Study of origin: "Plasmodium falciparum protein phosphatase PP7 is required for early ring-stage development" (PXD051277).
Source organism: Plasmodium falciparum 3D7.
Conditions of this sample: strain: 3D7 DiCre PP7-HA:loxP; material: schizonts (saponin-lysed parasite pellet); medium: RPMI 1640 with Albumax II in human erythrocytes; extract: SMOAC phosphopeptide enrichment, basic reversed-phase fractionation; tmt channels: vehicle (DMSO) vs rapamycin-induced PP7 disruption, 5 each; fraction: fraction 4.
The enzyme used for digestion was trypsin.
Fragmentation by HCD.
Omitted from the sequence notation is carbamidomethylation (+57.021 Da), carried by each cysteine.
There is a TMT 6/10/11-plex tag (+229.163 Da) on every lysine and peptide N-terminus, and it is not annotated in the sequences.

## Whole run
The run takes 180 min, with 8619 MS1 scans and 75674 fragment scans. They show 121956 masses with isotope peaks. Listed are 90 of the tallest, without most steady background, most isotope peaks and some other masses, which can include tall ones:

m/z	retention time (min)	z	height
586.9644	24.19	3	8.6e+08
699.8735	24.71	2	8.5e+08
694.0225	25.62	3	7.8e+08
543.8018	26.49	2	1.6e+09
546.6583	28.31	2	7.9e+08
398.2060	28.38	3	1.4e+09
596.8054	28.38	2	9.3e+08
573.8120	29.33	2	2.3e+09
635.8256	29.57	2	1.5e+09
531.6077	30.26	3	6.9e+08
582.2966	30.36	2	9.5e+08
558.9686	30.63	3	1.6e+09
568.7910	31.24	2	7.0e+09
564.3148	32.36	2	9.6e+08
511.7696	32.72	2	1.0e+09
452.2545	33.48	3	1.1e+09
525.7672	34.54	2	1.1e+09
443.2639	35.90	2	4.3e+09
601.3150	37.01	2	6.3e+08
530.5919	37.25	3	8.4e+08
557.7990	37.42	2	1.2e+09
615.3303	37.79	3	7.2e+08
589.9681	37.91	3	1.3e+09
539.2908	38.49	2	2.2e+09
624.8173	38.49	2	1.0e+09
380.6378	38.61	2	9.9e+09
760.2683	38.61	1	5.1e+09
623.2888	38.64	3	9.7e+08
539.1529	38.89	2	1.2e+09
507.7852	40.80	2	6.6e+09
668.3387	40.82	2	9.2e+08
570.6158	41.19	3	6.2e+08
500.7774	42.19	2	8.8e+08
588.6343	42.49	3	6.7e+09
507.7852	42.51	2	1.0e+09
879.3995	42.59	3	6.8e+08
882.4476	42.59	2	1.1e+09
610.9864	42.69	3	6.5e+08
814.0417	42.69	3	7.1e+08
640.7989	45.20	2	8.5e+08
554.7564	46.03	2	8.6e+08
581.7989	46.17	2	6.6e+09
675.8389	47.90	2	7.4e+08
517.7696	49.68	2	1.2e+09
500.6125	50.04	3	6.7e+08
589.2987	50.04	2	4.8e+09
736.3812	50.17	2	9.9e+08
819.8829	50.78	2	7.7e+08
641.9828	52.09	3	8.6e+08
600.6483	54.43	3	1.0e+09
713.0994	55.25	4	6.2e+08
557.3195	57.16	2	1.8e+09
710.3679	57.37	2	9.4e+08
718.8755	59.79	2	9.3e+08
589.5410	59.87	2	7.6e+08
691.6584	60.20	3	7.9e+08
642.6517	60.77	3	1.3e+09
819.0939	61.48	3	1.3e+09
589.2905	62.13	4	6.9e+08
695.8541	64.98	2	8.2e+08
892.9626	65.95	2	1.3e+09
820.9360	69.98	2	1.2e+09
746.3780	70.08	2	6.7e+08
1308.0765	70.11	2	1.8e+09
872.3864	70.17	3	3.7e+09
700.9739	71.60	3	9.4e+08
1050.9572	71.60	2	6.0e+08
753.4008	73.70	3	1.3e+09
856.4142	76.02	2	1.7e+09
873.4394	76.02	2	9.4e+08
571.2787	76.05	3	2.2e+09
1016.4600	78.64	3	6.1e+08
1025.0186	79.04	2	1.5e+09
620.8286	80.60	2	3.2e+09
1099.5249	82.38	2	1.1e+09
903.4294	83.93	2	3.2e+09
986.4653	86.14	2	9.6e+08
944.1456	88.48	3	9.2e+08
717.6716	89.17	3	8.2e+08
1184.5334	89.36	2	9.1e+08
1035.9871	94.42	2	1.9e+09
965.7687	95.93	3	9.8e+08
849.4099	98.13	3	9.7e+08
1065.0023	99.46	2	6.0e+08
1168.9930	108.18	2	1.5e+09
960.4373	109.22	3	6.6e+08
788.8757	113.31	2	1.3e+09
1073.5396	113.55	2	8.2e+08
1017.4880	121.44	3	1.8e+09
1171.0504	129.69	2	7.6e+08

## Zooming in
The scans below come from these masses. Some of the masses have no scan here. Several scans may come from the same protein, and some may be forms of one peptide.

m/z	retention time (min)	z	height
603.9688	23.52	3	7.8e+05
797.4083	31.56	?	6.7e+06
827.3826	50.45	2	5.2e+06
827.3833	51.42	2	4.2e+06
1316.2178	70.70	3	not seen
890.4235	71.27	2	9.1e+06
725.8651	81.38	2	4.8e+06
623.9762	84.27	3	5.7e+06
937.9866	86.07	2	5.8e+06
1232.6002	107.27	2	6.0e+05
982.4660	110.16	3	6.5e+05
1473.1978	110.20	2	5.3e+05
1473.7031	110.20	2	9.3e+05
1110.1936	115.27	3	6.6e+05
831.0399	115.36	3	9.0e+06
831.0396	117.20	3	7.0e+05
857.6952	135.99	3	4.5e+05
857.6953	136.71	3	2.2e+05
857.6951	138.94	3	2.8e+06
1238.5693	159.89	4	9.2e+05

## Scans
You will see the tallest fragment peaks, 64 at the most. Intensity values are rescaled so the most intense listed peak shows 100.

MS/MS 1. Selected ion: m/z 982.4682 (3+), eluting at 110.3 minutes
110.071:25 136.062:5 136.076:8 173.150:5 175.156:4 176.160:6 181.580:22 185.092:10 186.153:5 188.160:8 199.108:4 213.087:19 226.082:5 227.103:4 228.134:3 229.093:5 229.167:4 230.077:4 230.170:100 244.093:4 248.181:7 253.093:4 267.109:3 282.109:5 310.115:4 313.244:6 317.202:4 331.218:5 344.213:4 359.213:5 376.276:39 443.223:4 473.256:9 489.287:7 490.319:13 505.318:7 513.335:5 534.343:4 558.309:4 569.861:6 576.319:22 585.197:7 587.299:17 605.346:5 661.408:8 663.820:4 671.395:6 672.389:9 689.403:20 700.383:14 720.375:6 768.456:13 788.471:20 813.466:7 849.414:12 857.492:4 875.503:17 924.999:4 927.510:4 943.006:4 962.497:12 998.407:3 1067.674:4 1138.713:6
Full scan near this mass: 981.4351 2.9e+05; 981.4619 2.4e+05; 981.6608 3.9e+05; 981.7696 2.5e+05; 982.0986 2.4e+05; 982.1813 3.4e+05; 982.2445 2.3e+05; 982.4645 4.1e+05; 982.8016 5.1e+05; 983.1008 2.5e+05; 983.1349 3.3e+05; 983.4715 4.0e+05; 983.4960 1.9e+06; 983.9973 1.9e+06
Ions assigned: 230.170 tag ion, 331.218 b1, 376.276 y1, 489.287 b3, 490.319 y2, 558.309 b4-H2O, 576.319 b4, 605.346 y3, 661.408 a5, 671.395 b5-H2O, 689.403 b5, 720.375 y4, 788.471 b6, 849.414 y5, 857.492 b7-H2O, 875.503 b7, 962.497 y6
ID: TSASIVSPDS[Phospho]MGDVNNVIEDDNK
Certainty: probable
Protein: Uncharacterized protein (PF3D7_1128000.1, Q8II83)

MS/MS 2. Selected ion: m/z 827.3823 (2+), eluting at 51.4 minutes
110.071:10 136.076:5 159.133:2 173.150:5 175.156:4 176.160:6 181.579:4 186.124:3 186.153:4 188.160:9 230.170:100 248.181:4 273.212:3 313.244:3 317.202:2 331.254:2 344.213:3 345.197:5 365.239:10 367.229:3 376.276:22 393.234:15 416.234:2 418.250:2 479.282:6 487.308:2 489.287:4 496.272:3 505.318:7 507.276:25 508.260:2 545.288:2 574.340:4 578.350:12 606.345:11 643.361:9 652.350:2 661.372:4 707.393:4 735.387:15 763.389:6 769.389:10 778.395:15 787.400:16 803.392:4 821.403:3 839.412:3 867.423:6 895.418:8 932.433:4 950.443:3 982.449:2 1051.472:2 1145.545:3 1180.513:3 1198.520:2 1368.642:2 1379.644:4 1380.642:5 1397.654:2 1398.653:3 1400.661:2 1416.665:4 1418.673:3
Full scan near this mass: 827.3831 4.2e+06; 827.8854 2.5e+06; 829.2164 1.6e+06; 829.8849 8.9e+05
Ions assigned: 136.076 imm. Y, 230.170 tag ion, 365.239 a1, 376.276 y1, 393.234 b1, 479.282 a2, 487.308 y2-H2O, 505.318 y2, 507.276 b2, 574.340 y3-H3PO4, 578.350 a3, 606.345 b3, 661.372 y4-H3PO4, 707.393 a4, 735.387 b4, 778.395 parent-H3PO4++, 821.403 y5-H3PO4, 867.423 a5, 895.418 b5, 950.443 y6-H3PO4, 982.449 b6, 1051.472 b7-H3PO4, 1180.513 b8-H3PO4
ID: YNVECSS[Phospho]EK
Certainty: confident
Protein: DNA repair protein RAD2, putative (PF3D7_0206000, O96154)

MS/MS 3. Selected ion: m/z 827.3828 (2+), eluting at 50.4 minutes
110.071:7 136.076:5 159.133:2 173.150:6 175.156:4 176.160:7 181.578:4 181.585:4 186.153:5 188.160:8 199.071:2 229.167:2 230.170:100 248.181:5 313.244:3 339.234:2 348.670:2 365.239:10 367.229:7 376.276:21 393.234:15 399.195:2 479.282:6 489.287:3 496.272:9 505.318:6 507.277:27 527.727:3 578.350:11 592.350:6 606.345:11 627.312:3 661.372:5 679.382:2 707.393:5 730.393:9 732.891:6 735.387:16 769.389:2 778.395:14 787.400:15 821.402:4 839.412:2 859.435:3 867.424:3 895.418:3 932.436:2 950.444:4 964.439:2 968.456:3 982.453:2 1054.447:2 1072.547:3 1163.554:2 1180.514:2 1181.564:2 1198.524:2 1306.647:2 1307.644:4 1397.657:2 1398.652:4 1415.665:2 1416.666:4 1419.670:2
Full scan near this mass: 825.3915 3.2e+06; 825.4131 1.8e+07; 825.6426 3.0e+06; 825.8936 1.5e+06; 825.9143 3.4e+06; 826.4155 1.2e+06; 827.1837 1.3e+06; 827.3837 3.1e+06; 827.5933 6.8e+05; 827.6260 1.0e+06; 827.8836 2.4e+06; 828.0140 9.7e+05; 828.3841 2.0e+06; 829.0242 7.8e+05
The same precursor as scan 2. A modification may sit on another residue here, which would move the fragments between the two sites. Shared peaks include that scan's b1, b2, b3, b4, b5, y1 and y2.
Ions assigned: 136.076 imm. Y, 230.170 tag ion, 365.239 a1, 376.276 y1, 393.234 b1, 479.282 a2, 505.318 y2, 507.277 b2, 578.350 a3, 592.350 y3, 606.345 b3, 661.372 y4-H3PO4, 707.393 a4, 735.387 b4, 778.395 parent-H3PO4++, 821.402 y5-H3PO4, 867.424 a5, 895.418 b5, 950.444 y6-H3PO4, 964.439 b6-H3PO4, 1163.554 y8-H3PO4, 1180.514 b8-H3PO4
ID: YNVECS[Phospho]SEK
Certainty: probable
Close rivals: YNVECSS[Phospho]EK [unlikely]
Localization is not certain.
Protein: DNA repair protein RAD2, putative (PF3D7_0206000, O96154)

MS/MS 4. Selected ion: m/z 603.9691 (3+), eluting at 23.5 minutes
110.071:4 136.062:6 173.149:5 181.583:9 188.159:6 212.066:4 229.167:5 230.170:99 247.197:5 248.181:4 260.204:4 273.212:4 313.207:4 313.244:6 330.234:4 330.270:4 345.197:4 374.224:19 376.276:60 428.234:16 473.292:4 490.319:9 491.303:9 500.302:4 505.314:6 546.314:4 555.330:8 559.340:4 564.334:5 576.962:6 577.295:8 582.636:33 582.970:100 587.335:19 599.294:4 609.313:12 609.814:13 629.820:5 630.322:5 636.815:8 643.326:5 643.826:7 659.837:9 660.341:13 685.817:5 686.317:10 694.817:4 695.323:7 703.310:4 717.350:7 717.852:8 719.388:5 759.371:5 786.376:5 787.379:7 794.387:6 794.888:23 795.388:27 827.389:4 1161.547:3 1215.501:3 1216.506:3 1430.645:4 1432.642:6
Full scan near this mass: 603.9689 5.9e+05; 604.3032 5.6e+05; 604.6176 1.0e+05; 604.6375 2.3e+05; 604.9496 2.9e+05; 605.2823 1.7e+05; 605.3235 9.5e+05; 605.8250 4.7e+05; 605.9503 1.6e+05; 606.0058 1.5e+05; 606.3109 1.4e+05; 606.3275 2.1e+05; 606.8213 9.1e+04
Ions assigned: 230.170 tag ion, 376.276 y1, 428.234 b2-CH4SO, 473.292 y2-H2O, 491.303 y2, 582.636 parent-CH4SO+++, 587.335 y3-H2O, 609.313 y8++, 609.814 y8++ isotope, 643.326 b4-CH4SO, 659.837 y9++, 660.341 y9++ isotope, 717.350 y10++, 717.852 y10++ isotope, 719.388 y4
ID: M[Oxidation]DTNRNNNNDK
Certainty: probable
Protein: Uncharacterized protein (PF3D7_1128000.1, Q8II83)

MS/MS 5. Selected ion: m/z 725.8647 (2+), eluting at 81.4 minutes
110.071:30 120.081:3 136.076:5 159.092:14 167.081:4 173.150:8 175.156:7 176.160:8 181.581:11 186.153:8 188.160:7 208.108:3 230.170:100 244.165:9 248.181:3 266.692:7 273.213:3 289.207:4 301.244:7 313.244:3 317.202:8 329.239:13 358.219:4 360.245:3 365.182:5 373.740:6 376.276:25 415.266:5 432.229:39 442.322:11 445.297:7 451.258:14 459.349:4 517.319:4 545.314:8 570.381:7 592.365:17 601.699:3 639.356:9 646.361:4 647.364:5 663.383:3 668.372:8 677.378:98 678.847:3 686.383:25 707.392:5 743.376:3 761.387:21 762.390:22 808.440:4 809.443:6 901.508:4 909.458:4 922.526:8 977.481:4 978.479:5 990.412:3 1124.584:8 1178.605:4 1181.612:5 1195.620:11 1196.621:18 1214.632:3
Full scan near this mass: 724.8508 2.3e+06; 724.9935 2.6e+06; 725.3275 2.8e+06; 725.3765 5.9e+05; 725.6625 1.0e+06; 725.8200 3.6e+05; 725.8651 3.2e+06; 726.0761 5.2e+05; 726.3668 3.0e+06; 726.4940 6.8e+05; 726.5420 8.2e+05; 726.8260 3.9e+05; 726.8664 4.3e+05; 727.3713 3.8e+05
Ions assigned: 120.081 imm. F, 230.170 tag ion, 289.207 a1, 317.202 b1, 376.276 y1, 432.229 b2, 445.297 y2-H3PO4, 517.319 a3, 545.314 b3, 592.365 y3-H3PO4, 646.361 b4, 707.392 y4-H3PO4, 743.376 b5-H2O, 761.387 b5, 808.440 y5-H3PO4, 977.481 b7-H3PO4, 978.479 b7-H3PO4 isotope
ID: SDLTDFS[Phospho]K
Certainty: confident
Protein: Uncharacterized protein (PF3D7_1128000.1, Q8II83)

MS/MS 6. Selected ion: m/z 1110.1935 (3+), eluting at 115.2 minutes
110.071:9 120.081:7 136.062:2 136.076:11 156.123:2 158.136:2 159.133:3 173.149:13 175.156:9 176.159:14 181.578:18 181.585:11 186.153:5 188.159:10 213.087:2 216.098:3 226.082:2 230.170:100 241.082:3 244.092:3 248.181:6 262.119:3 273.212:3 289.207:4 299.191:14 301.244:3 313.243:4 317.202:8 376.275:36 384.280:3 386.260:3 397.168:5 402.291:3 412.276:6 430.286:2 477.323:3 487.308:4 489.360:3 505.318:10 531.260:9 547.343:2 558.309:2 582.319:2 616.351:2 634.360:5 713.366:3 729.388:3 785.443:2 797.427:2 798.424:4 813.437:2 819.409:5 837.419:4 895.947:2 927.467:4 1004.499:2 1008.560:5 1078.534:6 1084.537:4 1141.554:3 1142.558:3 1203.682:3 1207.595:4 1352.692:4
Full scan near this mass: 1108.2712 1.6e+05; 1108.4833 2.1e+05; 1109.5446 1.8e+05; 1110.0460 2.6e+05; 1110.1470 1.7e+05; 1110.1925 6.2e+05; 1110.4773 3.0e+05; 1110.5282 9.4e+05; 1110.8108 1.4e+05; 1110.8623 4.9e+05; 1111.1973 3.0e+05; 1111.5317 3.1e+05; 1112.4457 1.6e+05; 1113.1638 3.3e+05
Ions assigned: 120.081 imm. F, 136.076 imm. Y, 230.170 tag ion, 289.207 a1, 317.202 b1, 376.275 y1, 402.291 a2, 412.276 b2-H2O, 430.286 b2, 487.308 y2-H2O, 505.318 y2, 616.351 y3-H2O, 634.360 y3, 797.427 y4, 819.409 b5-H2O, 837.419 b5, 1141.554 y7, 1142.558 y7 isotope
ID: SLYEDGENFIT[Phospho]RNEPITNEYEEK
Certainty: possible
Close rivals: S[Phospho]LYEDGENFITRNEPITNEYEEK [unlikely]; SLYEDGENFITRNEPIT[Phospho]NEYEEK [unlikely]
Localization is not certain.
Protein: DNA repair protein RAD2, putative (PF3D7_0206000, O96154)

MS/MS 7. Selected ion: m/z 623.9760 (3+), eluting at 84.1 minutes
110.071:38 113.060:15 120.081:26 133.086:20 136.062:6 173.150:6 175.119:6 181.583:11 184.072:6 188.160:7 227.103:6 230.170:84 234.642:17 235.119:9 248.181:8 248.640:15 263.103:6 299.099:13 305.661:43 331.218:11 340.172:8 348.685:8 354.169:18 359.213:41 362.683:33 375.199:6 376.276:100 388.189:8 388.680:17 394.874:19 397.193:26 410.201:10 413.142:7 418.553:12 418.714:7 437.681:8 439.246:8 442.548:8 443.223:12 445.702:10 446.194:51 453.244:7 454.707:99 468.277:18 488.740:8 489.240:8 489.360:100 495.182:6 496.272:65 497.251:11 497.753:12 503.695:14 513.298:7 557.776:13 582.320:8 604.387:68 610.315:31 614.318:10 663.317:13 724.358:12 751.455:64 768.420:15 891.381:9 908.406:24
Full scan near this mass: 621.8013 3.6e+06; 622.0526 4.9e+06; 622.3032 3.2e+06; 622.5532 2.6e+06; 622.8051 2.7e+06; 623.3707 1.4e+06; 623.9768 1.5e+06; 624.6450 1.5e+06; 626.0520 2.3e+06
Ions assigned: 110.071 imm. H, 120.081 imm. F, 230.170 tag ion, 248.640 b2++, 263.103 int. FD, 305.661 b3++, 331.218 a1, 354.169 b4-NH3++, 359.213 b1, 362.683 b4++, 376.276 y1, 397.193 b5-H3PO4++, 454.707 b6-H3PO4++, 468.277 a2, 489.360 y2, 495.182 b6-NH3++, 496.272 b2, 503.695 b6++, 582.320 a3, 604.387 y3, 610.315 b3, 724.358 b4, 751.455 y4, 908.406 b6-H3PO4
ID: EHNNS[Phospho]DIFDIK
Certainty: confident
Protein: Uncharacterized protein (PF3D7_1128000.1, Q8II83)

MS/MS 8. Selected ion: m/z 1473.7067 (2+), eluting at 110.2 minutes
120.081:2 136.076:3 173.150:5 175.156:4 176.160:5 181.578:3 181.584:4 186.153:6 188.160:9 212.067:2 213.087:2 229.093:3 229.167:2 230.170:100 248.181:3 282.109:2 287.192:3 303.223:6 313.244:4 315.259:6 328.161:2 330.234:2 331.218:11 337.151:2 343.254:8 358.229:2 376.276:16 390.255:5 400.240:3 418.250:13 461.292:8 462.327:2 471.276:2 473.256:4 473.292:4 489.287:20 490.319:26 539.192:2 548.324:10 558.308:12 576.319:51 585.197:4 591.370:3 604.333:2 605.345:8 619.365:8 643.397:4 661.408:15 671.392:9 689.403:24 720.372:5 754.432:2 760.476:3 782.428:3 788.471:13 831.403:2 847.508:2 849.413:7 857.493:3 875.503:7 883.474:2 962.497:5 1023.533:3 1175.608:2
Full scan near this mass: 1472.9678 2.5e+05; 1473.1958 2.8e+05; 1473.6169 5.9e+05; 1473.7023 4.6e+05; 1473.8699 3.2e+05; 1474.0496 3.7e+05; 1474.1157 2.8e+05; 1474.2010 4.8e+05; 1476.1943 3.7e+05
Ions assigned: 213.087 int. PD, 229.093 int. NN, 230.170 tag ion, 303.223 a1, 328.161 int. VNN, 331.218 b1, 376.276 y1, 390.255 a2, 400.240 b2-H2O, 418.250 b2, 461.292 a3, 471.276 b3-H2O, 473.292 y2-NH3, 489.287 b3, 490.319 y2, 548.324 a4, 558.308 b4-H2O, 576.319 b4, 605.345 y3, 661.408 a5, 671.392 b5-H2O, 689.403 b5, 720.372 y4, 760.476 a6, 788.471 b6, 831.403 y5-H2O, 847.508 a7, 849.413 y5, 857.493 b7-H2O, 875.503 b7, 962.497 y6, 1175.608 y8
ID: TSASIVSPDS[Phospho]MGDVNNVIEDDNK selected as M+1
Certainty: probable
Protein: Uncharacterized protein (PF3D7_1128000.1, Q8II83)

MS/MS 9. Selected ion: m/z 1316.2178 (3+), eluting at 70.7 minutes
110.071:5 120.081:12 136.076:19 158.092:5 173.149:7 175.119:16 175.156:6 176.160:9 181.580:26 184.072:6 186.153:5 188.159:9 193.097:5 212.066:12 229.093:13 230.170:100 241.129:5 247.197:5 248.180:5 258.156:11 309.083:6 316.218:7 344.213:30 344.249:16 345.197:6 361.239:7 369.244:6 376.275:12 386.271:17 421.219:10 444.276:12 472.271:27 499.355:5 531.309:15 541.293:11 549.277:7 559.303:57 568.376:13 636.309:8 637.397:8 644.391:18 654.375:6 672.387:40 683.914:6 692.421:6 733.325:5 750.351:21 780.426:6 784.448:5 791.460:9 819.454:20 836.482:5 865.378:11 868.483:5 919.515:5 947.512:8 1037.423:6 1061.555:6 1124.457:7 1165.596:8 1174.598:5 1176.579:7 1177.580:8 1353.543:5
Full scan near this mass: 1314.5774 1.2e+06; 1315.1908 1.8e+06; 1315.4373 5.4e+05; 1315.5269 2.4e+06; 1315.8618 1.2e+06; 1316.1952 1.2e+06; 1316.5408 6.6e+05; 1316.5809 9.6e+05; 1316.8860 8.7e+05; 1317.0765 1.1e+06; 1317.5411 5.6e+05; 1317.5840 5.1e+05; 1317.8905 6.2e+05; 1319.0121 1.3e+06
Ions assigned: 120.081 imm. F, 136.076 imm. Y, 158.092 y1-NH3, 175.119 y1, 230.170 tag ion, 258.156 y2-CH4SO, 316.218 a1, 344.213 b1, 421.219 y3-CH4SO, 444.276 a2, 472.271 b2, 531.309 a3, 541.293 b3-H2O, 549.277 y4-CH4SO, 559.303 b3, 636.309 y5-CH4SO, 644.391 a4, 654.375 b4-H2O, 672.387 b4, 750.351 y6-CH4SO, 791.460 a5, 819.454 b5, 865.378 y7-CH4SO, 919.515 a6, 947.512 b6, 1037.423 y9-CH4SO, 1061.555 b7, 1124.457 y10-CH4SO, 1176.579 b8, 1177.580 b8 isotope
ID: NQSLFQNDESNNNNNNFSGYNNSGDDNSQYM[Oxidation]R
Certainty: probable
Protein: Uncharacterized protein (PF3D7_1128000.1, Q8II83)

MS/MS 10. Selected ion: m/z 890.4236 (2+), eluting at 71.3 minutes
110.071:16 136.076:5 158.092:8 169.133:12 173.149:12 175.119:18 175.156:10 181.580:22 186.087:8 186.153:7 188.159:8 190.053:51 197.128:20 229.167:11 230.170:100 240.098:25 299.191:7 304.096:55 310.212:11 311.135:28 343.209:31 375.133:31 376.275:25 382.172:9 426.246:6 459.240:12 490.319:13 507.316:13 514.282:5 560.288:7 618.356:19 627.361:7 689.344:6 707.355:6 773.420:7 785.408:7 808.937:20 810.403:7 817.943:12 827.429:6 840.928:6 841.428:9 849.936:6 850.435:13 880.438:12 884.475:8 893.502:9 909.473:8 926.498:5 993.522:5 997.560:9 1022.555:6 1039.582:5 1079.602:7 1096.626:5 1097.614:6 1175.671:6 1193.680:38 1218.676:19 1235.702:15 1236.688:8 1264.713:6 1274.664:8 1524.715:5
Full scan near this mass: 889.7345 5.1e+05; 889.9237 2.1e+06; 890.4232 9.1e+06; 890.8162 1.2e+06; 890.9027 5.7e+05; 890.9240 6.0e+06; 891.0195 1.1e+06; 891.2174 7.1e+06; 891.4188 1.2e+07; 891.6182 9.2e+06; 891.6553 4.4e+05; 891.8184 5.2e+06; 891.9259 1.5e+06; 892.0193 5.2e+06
Ions assigned: 230.170 tag ion, 376.275 y1, 490.319 y2, 689.344 b4-H3PO4, 841.428 parent-H3PO4++, 880.438 y5, 993.522 y6
ID: S[Phospho]NEFICTENK
Certainty: probable
Close rivals: SNEFICT[Phospho]ENK [unlikely]
Localization is not certain.
Protein: DNA repair protein RAD2, putative (PF3D7_0206000, O96154)

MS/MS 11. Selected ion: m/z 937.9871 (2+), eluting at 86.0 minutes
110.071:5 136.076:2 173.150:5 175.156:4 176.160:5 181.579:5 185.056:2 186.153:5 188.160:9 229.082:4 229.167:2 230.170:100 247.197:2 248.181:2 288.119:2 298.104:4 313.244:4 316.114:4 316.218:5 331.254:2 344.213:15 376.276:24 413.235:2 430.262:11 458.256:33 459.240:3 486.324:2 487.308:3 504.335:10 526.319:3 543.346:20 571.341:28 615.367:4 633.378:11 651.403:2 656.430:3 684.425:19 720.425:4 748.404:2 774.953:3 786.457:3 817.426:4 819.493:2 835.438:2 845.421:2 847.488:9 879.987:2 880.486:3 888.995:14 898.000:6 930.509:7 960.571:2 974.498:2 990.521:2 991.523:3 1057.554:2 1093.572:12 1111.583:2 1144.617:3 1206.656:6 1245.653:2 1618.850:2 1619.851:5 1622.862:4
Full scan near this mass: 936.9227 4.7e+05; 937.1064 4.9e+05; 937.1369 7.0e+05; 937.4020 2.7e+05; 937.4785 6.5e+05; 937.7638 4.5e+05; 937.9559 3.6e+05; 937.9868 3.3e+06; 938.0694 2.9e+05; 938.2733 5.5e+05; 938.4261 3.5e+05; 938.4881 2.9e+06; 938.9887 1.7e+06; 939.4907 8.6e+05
Ions assigned: 136.076 imm. Y, 230.170 tag ion, 316.218 a1, 344.213 b1, 376.276 y1, 430.262 a2, 458.256 b2, 486.324 y2-H2O, 487.308 y2-NH3, 504.335 y2, 543.346 a3, 571.341 b3, 615.367 y3-H2O, 633.378 y3, 656.430 a4, 684.425 b4, 748.404 y4, 817.426 y5-H3PO4, 819.493 a5, 847.488 b5, 888.995 parent-H3PO4++, 930.509 y6-H3PO4, 960.571 b6, 1093.572 y7-H3PO4, 1144.617 b8-H3PO4, 1206.656 y8-H3PO4
ID: NNIIYIS[Phospho]DEQK
Certainty: confident
Protein: DNA repair protein RAD2, putative (PF3D7_0206000, O96154)

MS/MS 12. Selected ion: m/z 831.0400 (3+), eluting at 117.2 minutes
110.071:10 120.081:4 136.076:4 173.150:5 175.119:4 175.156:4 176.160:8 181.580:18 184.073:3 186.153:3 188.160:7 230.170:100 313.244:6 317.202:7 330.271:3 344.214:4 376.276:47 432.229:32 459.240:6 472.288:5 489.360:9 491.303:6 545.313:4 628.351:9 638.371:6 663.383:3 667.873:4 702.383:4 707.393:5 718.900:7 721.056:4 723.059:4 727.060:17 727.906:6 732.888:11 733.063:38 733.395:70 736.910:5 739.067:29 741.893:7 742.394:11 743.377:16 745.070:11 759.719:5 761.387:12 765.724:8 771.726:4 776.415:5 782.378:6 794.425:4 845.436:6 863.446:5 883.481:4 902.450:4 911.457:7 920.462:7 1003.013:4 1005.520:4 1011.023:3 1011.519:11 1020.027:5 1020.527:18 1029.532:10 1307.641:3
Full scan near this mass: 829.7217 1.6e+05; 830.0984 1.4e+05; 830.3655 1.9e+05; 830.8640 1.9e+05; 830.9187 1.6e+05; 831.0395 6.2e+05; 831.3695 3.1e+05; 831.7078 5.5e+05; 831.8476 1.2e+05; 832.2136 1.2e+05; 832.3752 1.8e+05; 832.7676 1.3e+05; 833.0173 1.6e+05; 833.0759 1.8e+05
Relative to scan 5, this peptide measures about 1040.38 Da heavier. Recurring here: that scan's b1, b2, b3, b5 and y1.
Ions assigned: 120.081 imm. F, 230.170 tag ion, 317.202 b1, 376.276 y1, 432.229 b2, 491.303 y2, 545.313 b3, 628.351 b4-H2O, 638.371 y3, 667.873 b8-H3PO4++, 707.393 y4-H3PO4, 733.395 a5, 743.377 b5-H2O, 761.387 b5, 794.425 y5-H3PO4
ID: SDLTDFS[Phospho]KS[Phospho]SS[Phospho]FDK
Certainty: likely
Close rivals: SDLTDFS[Phospho]KS[Phospho]S[Phospho]SFDK [unlikely]; SDLTDFS[Phospho]KSS[Phospho]S[Phospho]FDK [unlikely]
Localization is not certain.
Protein: Uncharacterized protein (PF3D7_1128000.1, Q8II83)

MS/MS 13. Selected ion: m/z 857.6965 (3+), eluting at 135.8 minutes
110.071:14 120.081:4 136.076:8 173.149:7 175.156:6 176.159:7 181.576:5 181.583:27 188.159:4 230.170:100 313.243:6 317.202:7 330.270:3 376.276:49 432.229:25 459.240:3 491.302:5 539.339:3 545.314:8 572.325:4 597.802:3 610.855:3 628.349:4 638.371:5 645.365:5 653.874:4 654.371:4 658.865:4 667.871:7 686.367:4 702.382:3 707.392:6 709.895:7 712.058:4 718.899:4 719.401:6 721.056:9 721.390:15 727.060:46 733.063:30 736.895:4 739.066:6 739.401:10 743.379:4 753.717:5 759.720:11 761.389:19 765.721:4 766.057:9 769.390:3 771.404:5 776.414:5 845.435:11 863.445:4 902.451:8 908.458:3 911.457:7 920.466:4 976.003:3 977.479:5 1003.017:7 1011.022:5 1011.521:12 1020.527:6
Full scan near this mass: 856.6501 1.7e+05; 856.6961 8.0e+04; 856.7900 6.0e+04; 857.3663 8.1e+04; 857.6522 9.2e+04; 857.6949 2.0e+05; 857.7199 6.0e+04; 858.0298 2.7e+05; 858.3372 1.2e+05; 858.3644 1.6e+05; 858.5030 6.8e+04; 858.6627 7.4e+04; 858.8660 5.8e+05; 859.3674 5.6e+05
Compared with scan 5, this peptide measures about 1120.35 Da heavier. Recurring here: scan 5's b1, b2, b3, b5 and y1.
Ions assigned: 120.081 imm. F, 230.170 tag ion, 317.202 b1, 376.276 y1, 432.229 b2, 491.302 y2, 545.314 b3, 628.349 b4-H2O, 638.371 y3, 667.871 b8-H3PO4++, 707.392 y4-H3PO4, 743.379 b5-H2O, 761.389 b5, 908.458 b6, 977.479 b7-H3PO4
ID: SDLTDFS[Phospho]KS[Phospho]S[Phospho]S[Phospho]FDK
Certainty: confident
Protein: Uncharacterized protein (PF3D7_1128000.1, Q8II83)

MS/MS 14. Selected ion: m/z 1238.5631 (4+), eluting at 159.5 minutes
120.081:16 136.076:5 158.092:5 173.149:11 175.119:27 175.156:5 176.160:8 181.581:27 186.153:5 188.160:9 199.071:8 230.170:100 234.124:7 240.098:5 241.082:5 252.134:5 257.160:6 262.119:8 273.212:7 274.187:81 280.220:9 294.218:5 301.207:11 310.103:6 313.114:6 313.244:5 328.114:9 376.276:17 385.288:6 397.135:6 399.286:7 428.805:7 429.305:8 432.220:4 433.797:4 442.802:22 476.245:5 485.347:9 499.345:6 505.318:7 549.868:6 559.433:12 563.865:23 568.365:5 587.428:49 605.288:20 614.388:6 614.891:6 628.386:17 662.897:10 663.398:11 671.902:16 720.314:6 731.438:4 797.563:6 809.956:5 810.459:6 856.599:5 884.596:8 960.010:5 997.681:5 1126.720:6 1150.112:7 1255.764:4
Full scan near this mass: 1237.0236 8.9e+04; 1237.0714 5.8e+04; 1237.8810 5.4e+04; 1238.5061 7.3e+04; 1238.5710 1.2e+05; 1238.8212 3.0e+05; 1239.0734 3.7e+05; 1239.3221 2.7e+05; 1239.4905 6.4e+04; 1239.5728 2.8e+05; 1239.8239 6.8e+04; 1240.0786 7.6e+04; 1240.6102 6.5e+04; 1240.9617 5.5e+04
Ions assigned: no ion series assigned
ID: not identified

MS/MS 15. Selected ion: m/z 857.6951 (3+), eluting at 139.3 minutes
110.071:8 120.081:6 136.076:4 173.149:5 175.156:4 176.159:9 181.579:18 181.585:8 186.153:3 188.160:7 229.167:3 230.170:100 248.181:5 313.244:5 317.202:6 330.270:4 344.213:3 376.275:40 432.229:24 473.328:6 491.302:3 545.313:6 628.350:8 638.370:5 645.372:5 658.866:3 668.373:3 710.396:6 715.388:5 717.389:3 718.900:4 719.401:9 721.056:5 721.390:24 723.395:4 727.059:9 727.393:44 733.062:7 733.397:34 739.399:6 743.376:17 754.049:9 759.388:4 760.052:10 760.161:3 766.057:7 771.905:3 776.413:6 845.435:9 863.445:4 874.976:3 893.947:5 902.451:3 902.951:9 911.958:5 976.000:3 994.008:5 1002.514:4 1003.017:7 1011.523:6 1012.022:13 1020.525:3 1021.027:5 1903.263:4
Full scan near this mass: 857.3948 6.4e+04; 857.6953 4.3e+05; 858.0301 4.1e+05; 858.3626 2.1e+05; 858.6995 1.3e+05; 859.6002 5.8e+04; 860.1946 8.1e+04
Ions assigned: 120.081 imm. F, 230.170 tag ion, 317.202 b1, 376.275 y1, 432.229 b2, 491.302 y2, 545.313 b3, 628.350 b4-H3PO4, 638.370 y3, 743.376 b5-H3PO4
ID: SDLT[Phospho]DFSKS[Phospho]S[Phospho]S[Phospho]FDK
Certainty: unlikely
Close rivals: SDLT[Phospho]DFS[Phospho]KSS[Phospho]S[Phospho]FDK [unlikely]; SDLT[Phospho]DFS[Phospho]KS[Phospho]SS[Phospho]FDK [unlikely]; SDLT[Phospho]DFS[Phospho]KS[Phospho]S[Phospho]SFDK [unlikely]
Localization is not certain.
Protein: Uncharacterized protein (PF3D7_1128000.1, Q8II83)

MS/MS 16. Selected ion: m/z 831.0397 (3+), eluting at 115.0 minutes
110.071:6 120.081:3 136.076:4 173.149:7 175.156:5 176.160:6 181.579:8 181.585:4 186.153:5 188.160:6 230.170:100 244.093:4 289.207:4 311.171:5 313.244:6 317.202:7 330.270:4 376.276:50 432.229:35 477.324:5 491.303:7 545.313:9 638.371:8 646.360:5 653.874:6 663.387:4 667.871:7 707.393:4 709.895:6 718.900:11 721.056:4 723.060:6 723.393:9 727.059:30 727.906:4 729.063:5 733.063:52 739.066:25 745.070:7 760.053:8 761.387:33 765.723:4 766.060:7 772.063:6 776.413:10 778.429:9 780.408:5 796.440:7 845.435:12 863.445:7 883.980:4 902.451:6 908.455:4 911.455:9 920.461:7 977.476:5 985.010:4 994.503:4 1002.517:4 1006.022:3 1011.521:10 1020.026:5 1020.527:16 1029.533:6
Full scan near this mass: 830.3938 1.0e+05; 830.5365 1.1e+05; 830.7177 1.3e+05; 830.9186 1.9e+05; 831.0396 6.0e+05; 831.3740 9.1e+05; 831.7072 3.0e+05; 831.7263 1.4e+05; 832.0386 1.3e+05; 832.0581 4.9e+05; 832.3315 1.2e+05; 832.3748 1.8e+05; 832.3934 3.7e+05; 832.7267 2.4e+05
Against scan 13, the neutral mass is about 79.97 Da lighter. Recurring here: that scan's b1, b2, b3, b5, b6, y1, y2 and y3.
Ions assigned: 120.081 imm. F, 230.170 tag ion, 289.207 a1, 317.202 b1, 376.276 y1, 432.229 b2, 491.303 y2, 545.313 b3, 638.371 y3, 646.360 b4, 667.871 b8-H3PO4++, 707.393 y4-H3PO4, 761.387 b5, 908.455 b6, 977.476 b7-H3PO4
ID: SDLTDFS[Phospho]KSS[Phospho]S[Phospho]FDK
Certainty: possible
Close rivals: SDLTDFS[Phospho]KS[Phospho]SS[Phospho]FDK [unlikely]
Localization is not certain.
Protein: Uncharacterized protein (PF3D7_1128000.1, Q8II83)

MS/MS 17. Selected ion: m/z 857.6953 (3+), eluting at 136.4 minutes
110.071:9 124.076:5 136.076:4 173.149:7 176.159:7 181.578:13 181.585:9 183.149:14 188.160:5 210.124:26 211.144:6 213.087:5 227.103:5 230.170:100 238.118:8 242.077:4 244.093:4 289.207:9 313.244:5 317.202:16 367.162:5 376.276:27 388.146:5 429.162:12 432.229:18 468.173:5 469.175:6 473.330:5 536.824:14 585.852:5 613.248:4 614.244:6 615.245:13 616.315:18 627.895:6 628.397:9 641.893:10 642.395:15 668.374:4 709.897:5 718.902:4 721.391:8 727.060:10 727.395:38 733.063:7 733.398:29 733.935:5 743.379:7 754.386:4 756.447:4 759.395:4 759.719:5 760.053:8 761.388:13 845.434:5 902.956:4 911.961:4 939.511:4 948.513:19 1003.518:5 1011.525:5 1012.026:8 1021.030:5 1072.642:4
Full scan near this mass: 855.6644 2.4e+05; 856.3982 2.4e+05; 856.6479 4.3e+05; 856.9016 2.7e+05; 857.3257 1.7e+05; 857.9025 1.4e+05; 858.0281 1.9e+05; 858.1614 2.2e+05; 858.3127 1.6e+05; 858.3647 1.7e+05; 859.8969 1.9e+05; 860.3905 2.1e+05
Ions assigned: 230.170 tag ion, 289.207 a1, 317.202 b1, 376.276 y1, 432.229 b2, 733.398 a5, 743.379 b5-H2O, 761.388 b5
ID: SDLTDFS[Phospho]KS[Phospho]S[Phospho]S[Phospho]FDK
Certainty: possible
Protein: Uncharacterized protein (PF3D7_1128000.1, Q8II83), if the peptide is right

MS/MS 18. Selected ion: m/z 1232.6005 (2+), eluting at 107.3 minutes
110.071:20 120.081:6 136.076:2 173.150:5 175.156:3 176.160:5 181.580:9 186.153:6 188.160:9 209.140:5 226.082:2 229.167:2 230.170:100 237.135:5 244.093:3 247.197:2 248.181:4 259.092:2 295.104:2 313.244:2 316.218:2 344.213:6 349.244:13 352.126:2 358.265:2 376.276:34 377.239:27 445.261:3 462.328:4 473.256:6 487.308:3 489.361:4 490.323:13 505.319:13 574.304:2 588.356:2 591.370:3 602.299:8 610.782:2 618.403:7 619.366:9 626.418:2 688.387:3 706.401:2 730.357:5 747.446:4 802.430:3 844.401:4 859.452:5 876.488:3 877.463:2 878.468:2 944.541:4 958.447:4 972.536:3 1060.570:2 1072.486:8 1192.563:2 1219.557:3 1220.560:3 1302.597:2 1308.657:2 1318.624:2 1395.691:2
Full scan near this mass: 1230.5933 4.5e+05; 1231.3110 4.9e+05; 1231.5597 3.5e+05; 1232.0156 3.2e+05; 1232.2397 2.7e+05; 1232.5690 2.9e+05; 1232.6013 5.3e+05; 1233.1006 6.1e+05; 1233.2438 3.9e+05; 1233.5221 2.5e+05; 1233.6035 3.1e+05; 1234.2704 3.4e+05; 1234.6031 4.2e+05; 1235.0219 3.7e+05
Ions assigned: 120.081 imm. F, 230.170 tag ion, 349.244 a1, 358.265 y1-H2O, 376.276 y1, 377.239 b1, 462.328 a2, 487.308 y2-H2O, 490.323 b2, 505.319 y2, 591.370 a3, 618.403 y3, 619.366 b3, 688.387 b4-H2O, 706.401 b4, 747.446 y4, 802.430 b5-H2O, 859.452 b6-H2O, 876.488 y5, 877.463 b6, 878.468 b6 isotope, 972.536 b7-H2O
ID: FLESNGLS[Phospho]TSNEEEIEK
Certainty: possible
Close rivals: FLES[Phospho]NGLSTSNEEEIEK [unlikely]; FLESNGLSTS[Phospho]NEEEIEK [unlikely]; FLESNGLST[Phospho]SNEEEIEK [unlikely]
Localization is not certain.
Protein: Uncharacterized protein (PF3D7_1128000.1, Q8II83)

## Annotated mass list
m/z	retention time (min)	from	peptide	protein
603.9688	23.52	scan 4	M[Oxidation]DTNRNNNNDK	Uncharacterized protein (Q8II83)
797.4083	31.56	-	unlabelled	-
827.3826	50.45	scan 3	YNVECS[Phospho]SEK (site uncertain)	DNA repair protein RAD2, putative (O96154)
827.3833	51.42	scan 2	YNVECSS[Phospho]EK	DNA repair protein RAD2, putative (O96154)
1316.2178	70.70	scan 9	NQSLFQNDESNNNNNNFSGYNNSGDDNSQYM[Oxidation]R	Uncharacterized protein (Q8II83)
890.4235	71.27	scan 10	S[Phospho]NEFICTENK (site uncertain)	DNA repair protein RAD2, putative (O96154)
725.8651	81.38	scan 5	SDLTDFS[Phospho]K	Uncharacterized protein (Q8II83)
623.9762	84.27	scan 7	EHNNS[Phospho]DIFDIK	Uncharacterized protein (Q8II83)
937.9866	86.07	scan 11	NNIIYIS[Phospho]DEQK	DNA repair protein RAD2, putative (O96154)
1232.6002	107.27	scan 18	FLESNGLS[Phospho]TSNEEEIEK (site uncertain)	Uncharacterized protein (Q8II83)
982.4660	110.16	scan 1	TSASIVSPDS[Phospho]MGDVNNVIEDDNK	Uncharacterized protein (Q8II83)
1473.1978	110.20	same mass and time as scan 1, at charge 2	TSASIVSPDS[Phospho]MGDVNNVIEDDNK	Uncharacterized protein (Q8II83)
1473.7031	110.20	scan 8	TSASIVSPDS[Phospho]MGDVNNVIEDDNK selected as M+1	Uncharacterized protein (Q8II83)
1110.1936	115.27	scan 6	SLYEDGENFIT[Phospho]RNEPITNEYEEK (site uncertain)	DNA repair protein RAD2, putative (O96154)
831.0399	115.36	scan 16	SDLTDFS[Phospho]KSS[Phospho]S[Phospho]FDK (site uncertain)	Uncharacterized protein (Q8II83)
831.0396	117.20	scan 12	SDLTDFS[Phospho]KS[Phospho]SS[Phospho]FDK (site uncertain)	Uncharacterized protein (Q8II83)
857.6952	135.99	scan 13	SDLTDFS[Phospho]KS[Phospho]S[Phospho]S[Phospho]FDK	Uncharacterized protein (Q8II83)
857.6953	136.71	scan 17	SDLTDFS[Phospho]KS[Phospho]S[Phospho]S[Phospho]FDK (only a guess)	Uncharacterized protein (Q8II83), if the peptide is right
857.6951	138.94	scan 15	SDLT[Phospho]DFSKS[Phospho]S[Phospho]S[Phospho]FDK (site uncertain)	Uncharacterized protein (Q8II83)
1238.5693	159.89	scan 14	unlabelled	-

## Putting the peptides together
- Scans 1, 4, 5, 7, 8, 9, 12, 13, 15, 16 and 18: 7 peptides of Uncharacterized protein (PF3D7_1128000.1, Q8II83). These scans cover residues 420-430, 464-474, 589-611, 725-756, 834-850 and 1717-1730 of its 1789 residues. Scan 17 may belong here too.
- Scans 2, 3, 6, 10 and 11: 4 peptides of DNA repair protein RAD2, putative (PF3D7_0206000, O96154). These scans cover residues 536-544, 850-883 and 1094-1103 of its 1516 residues.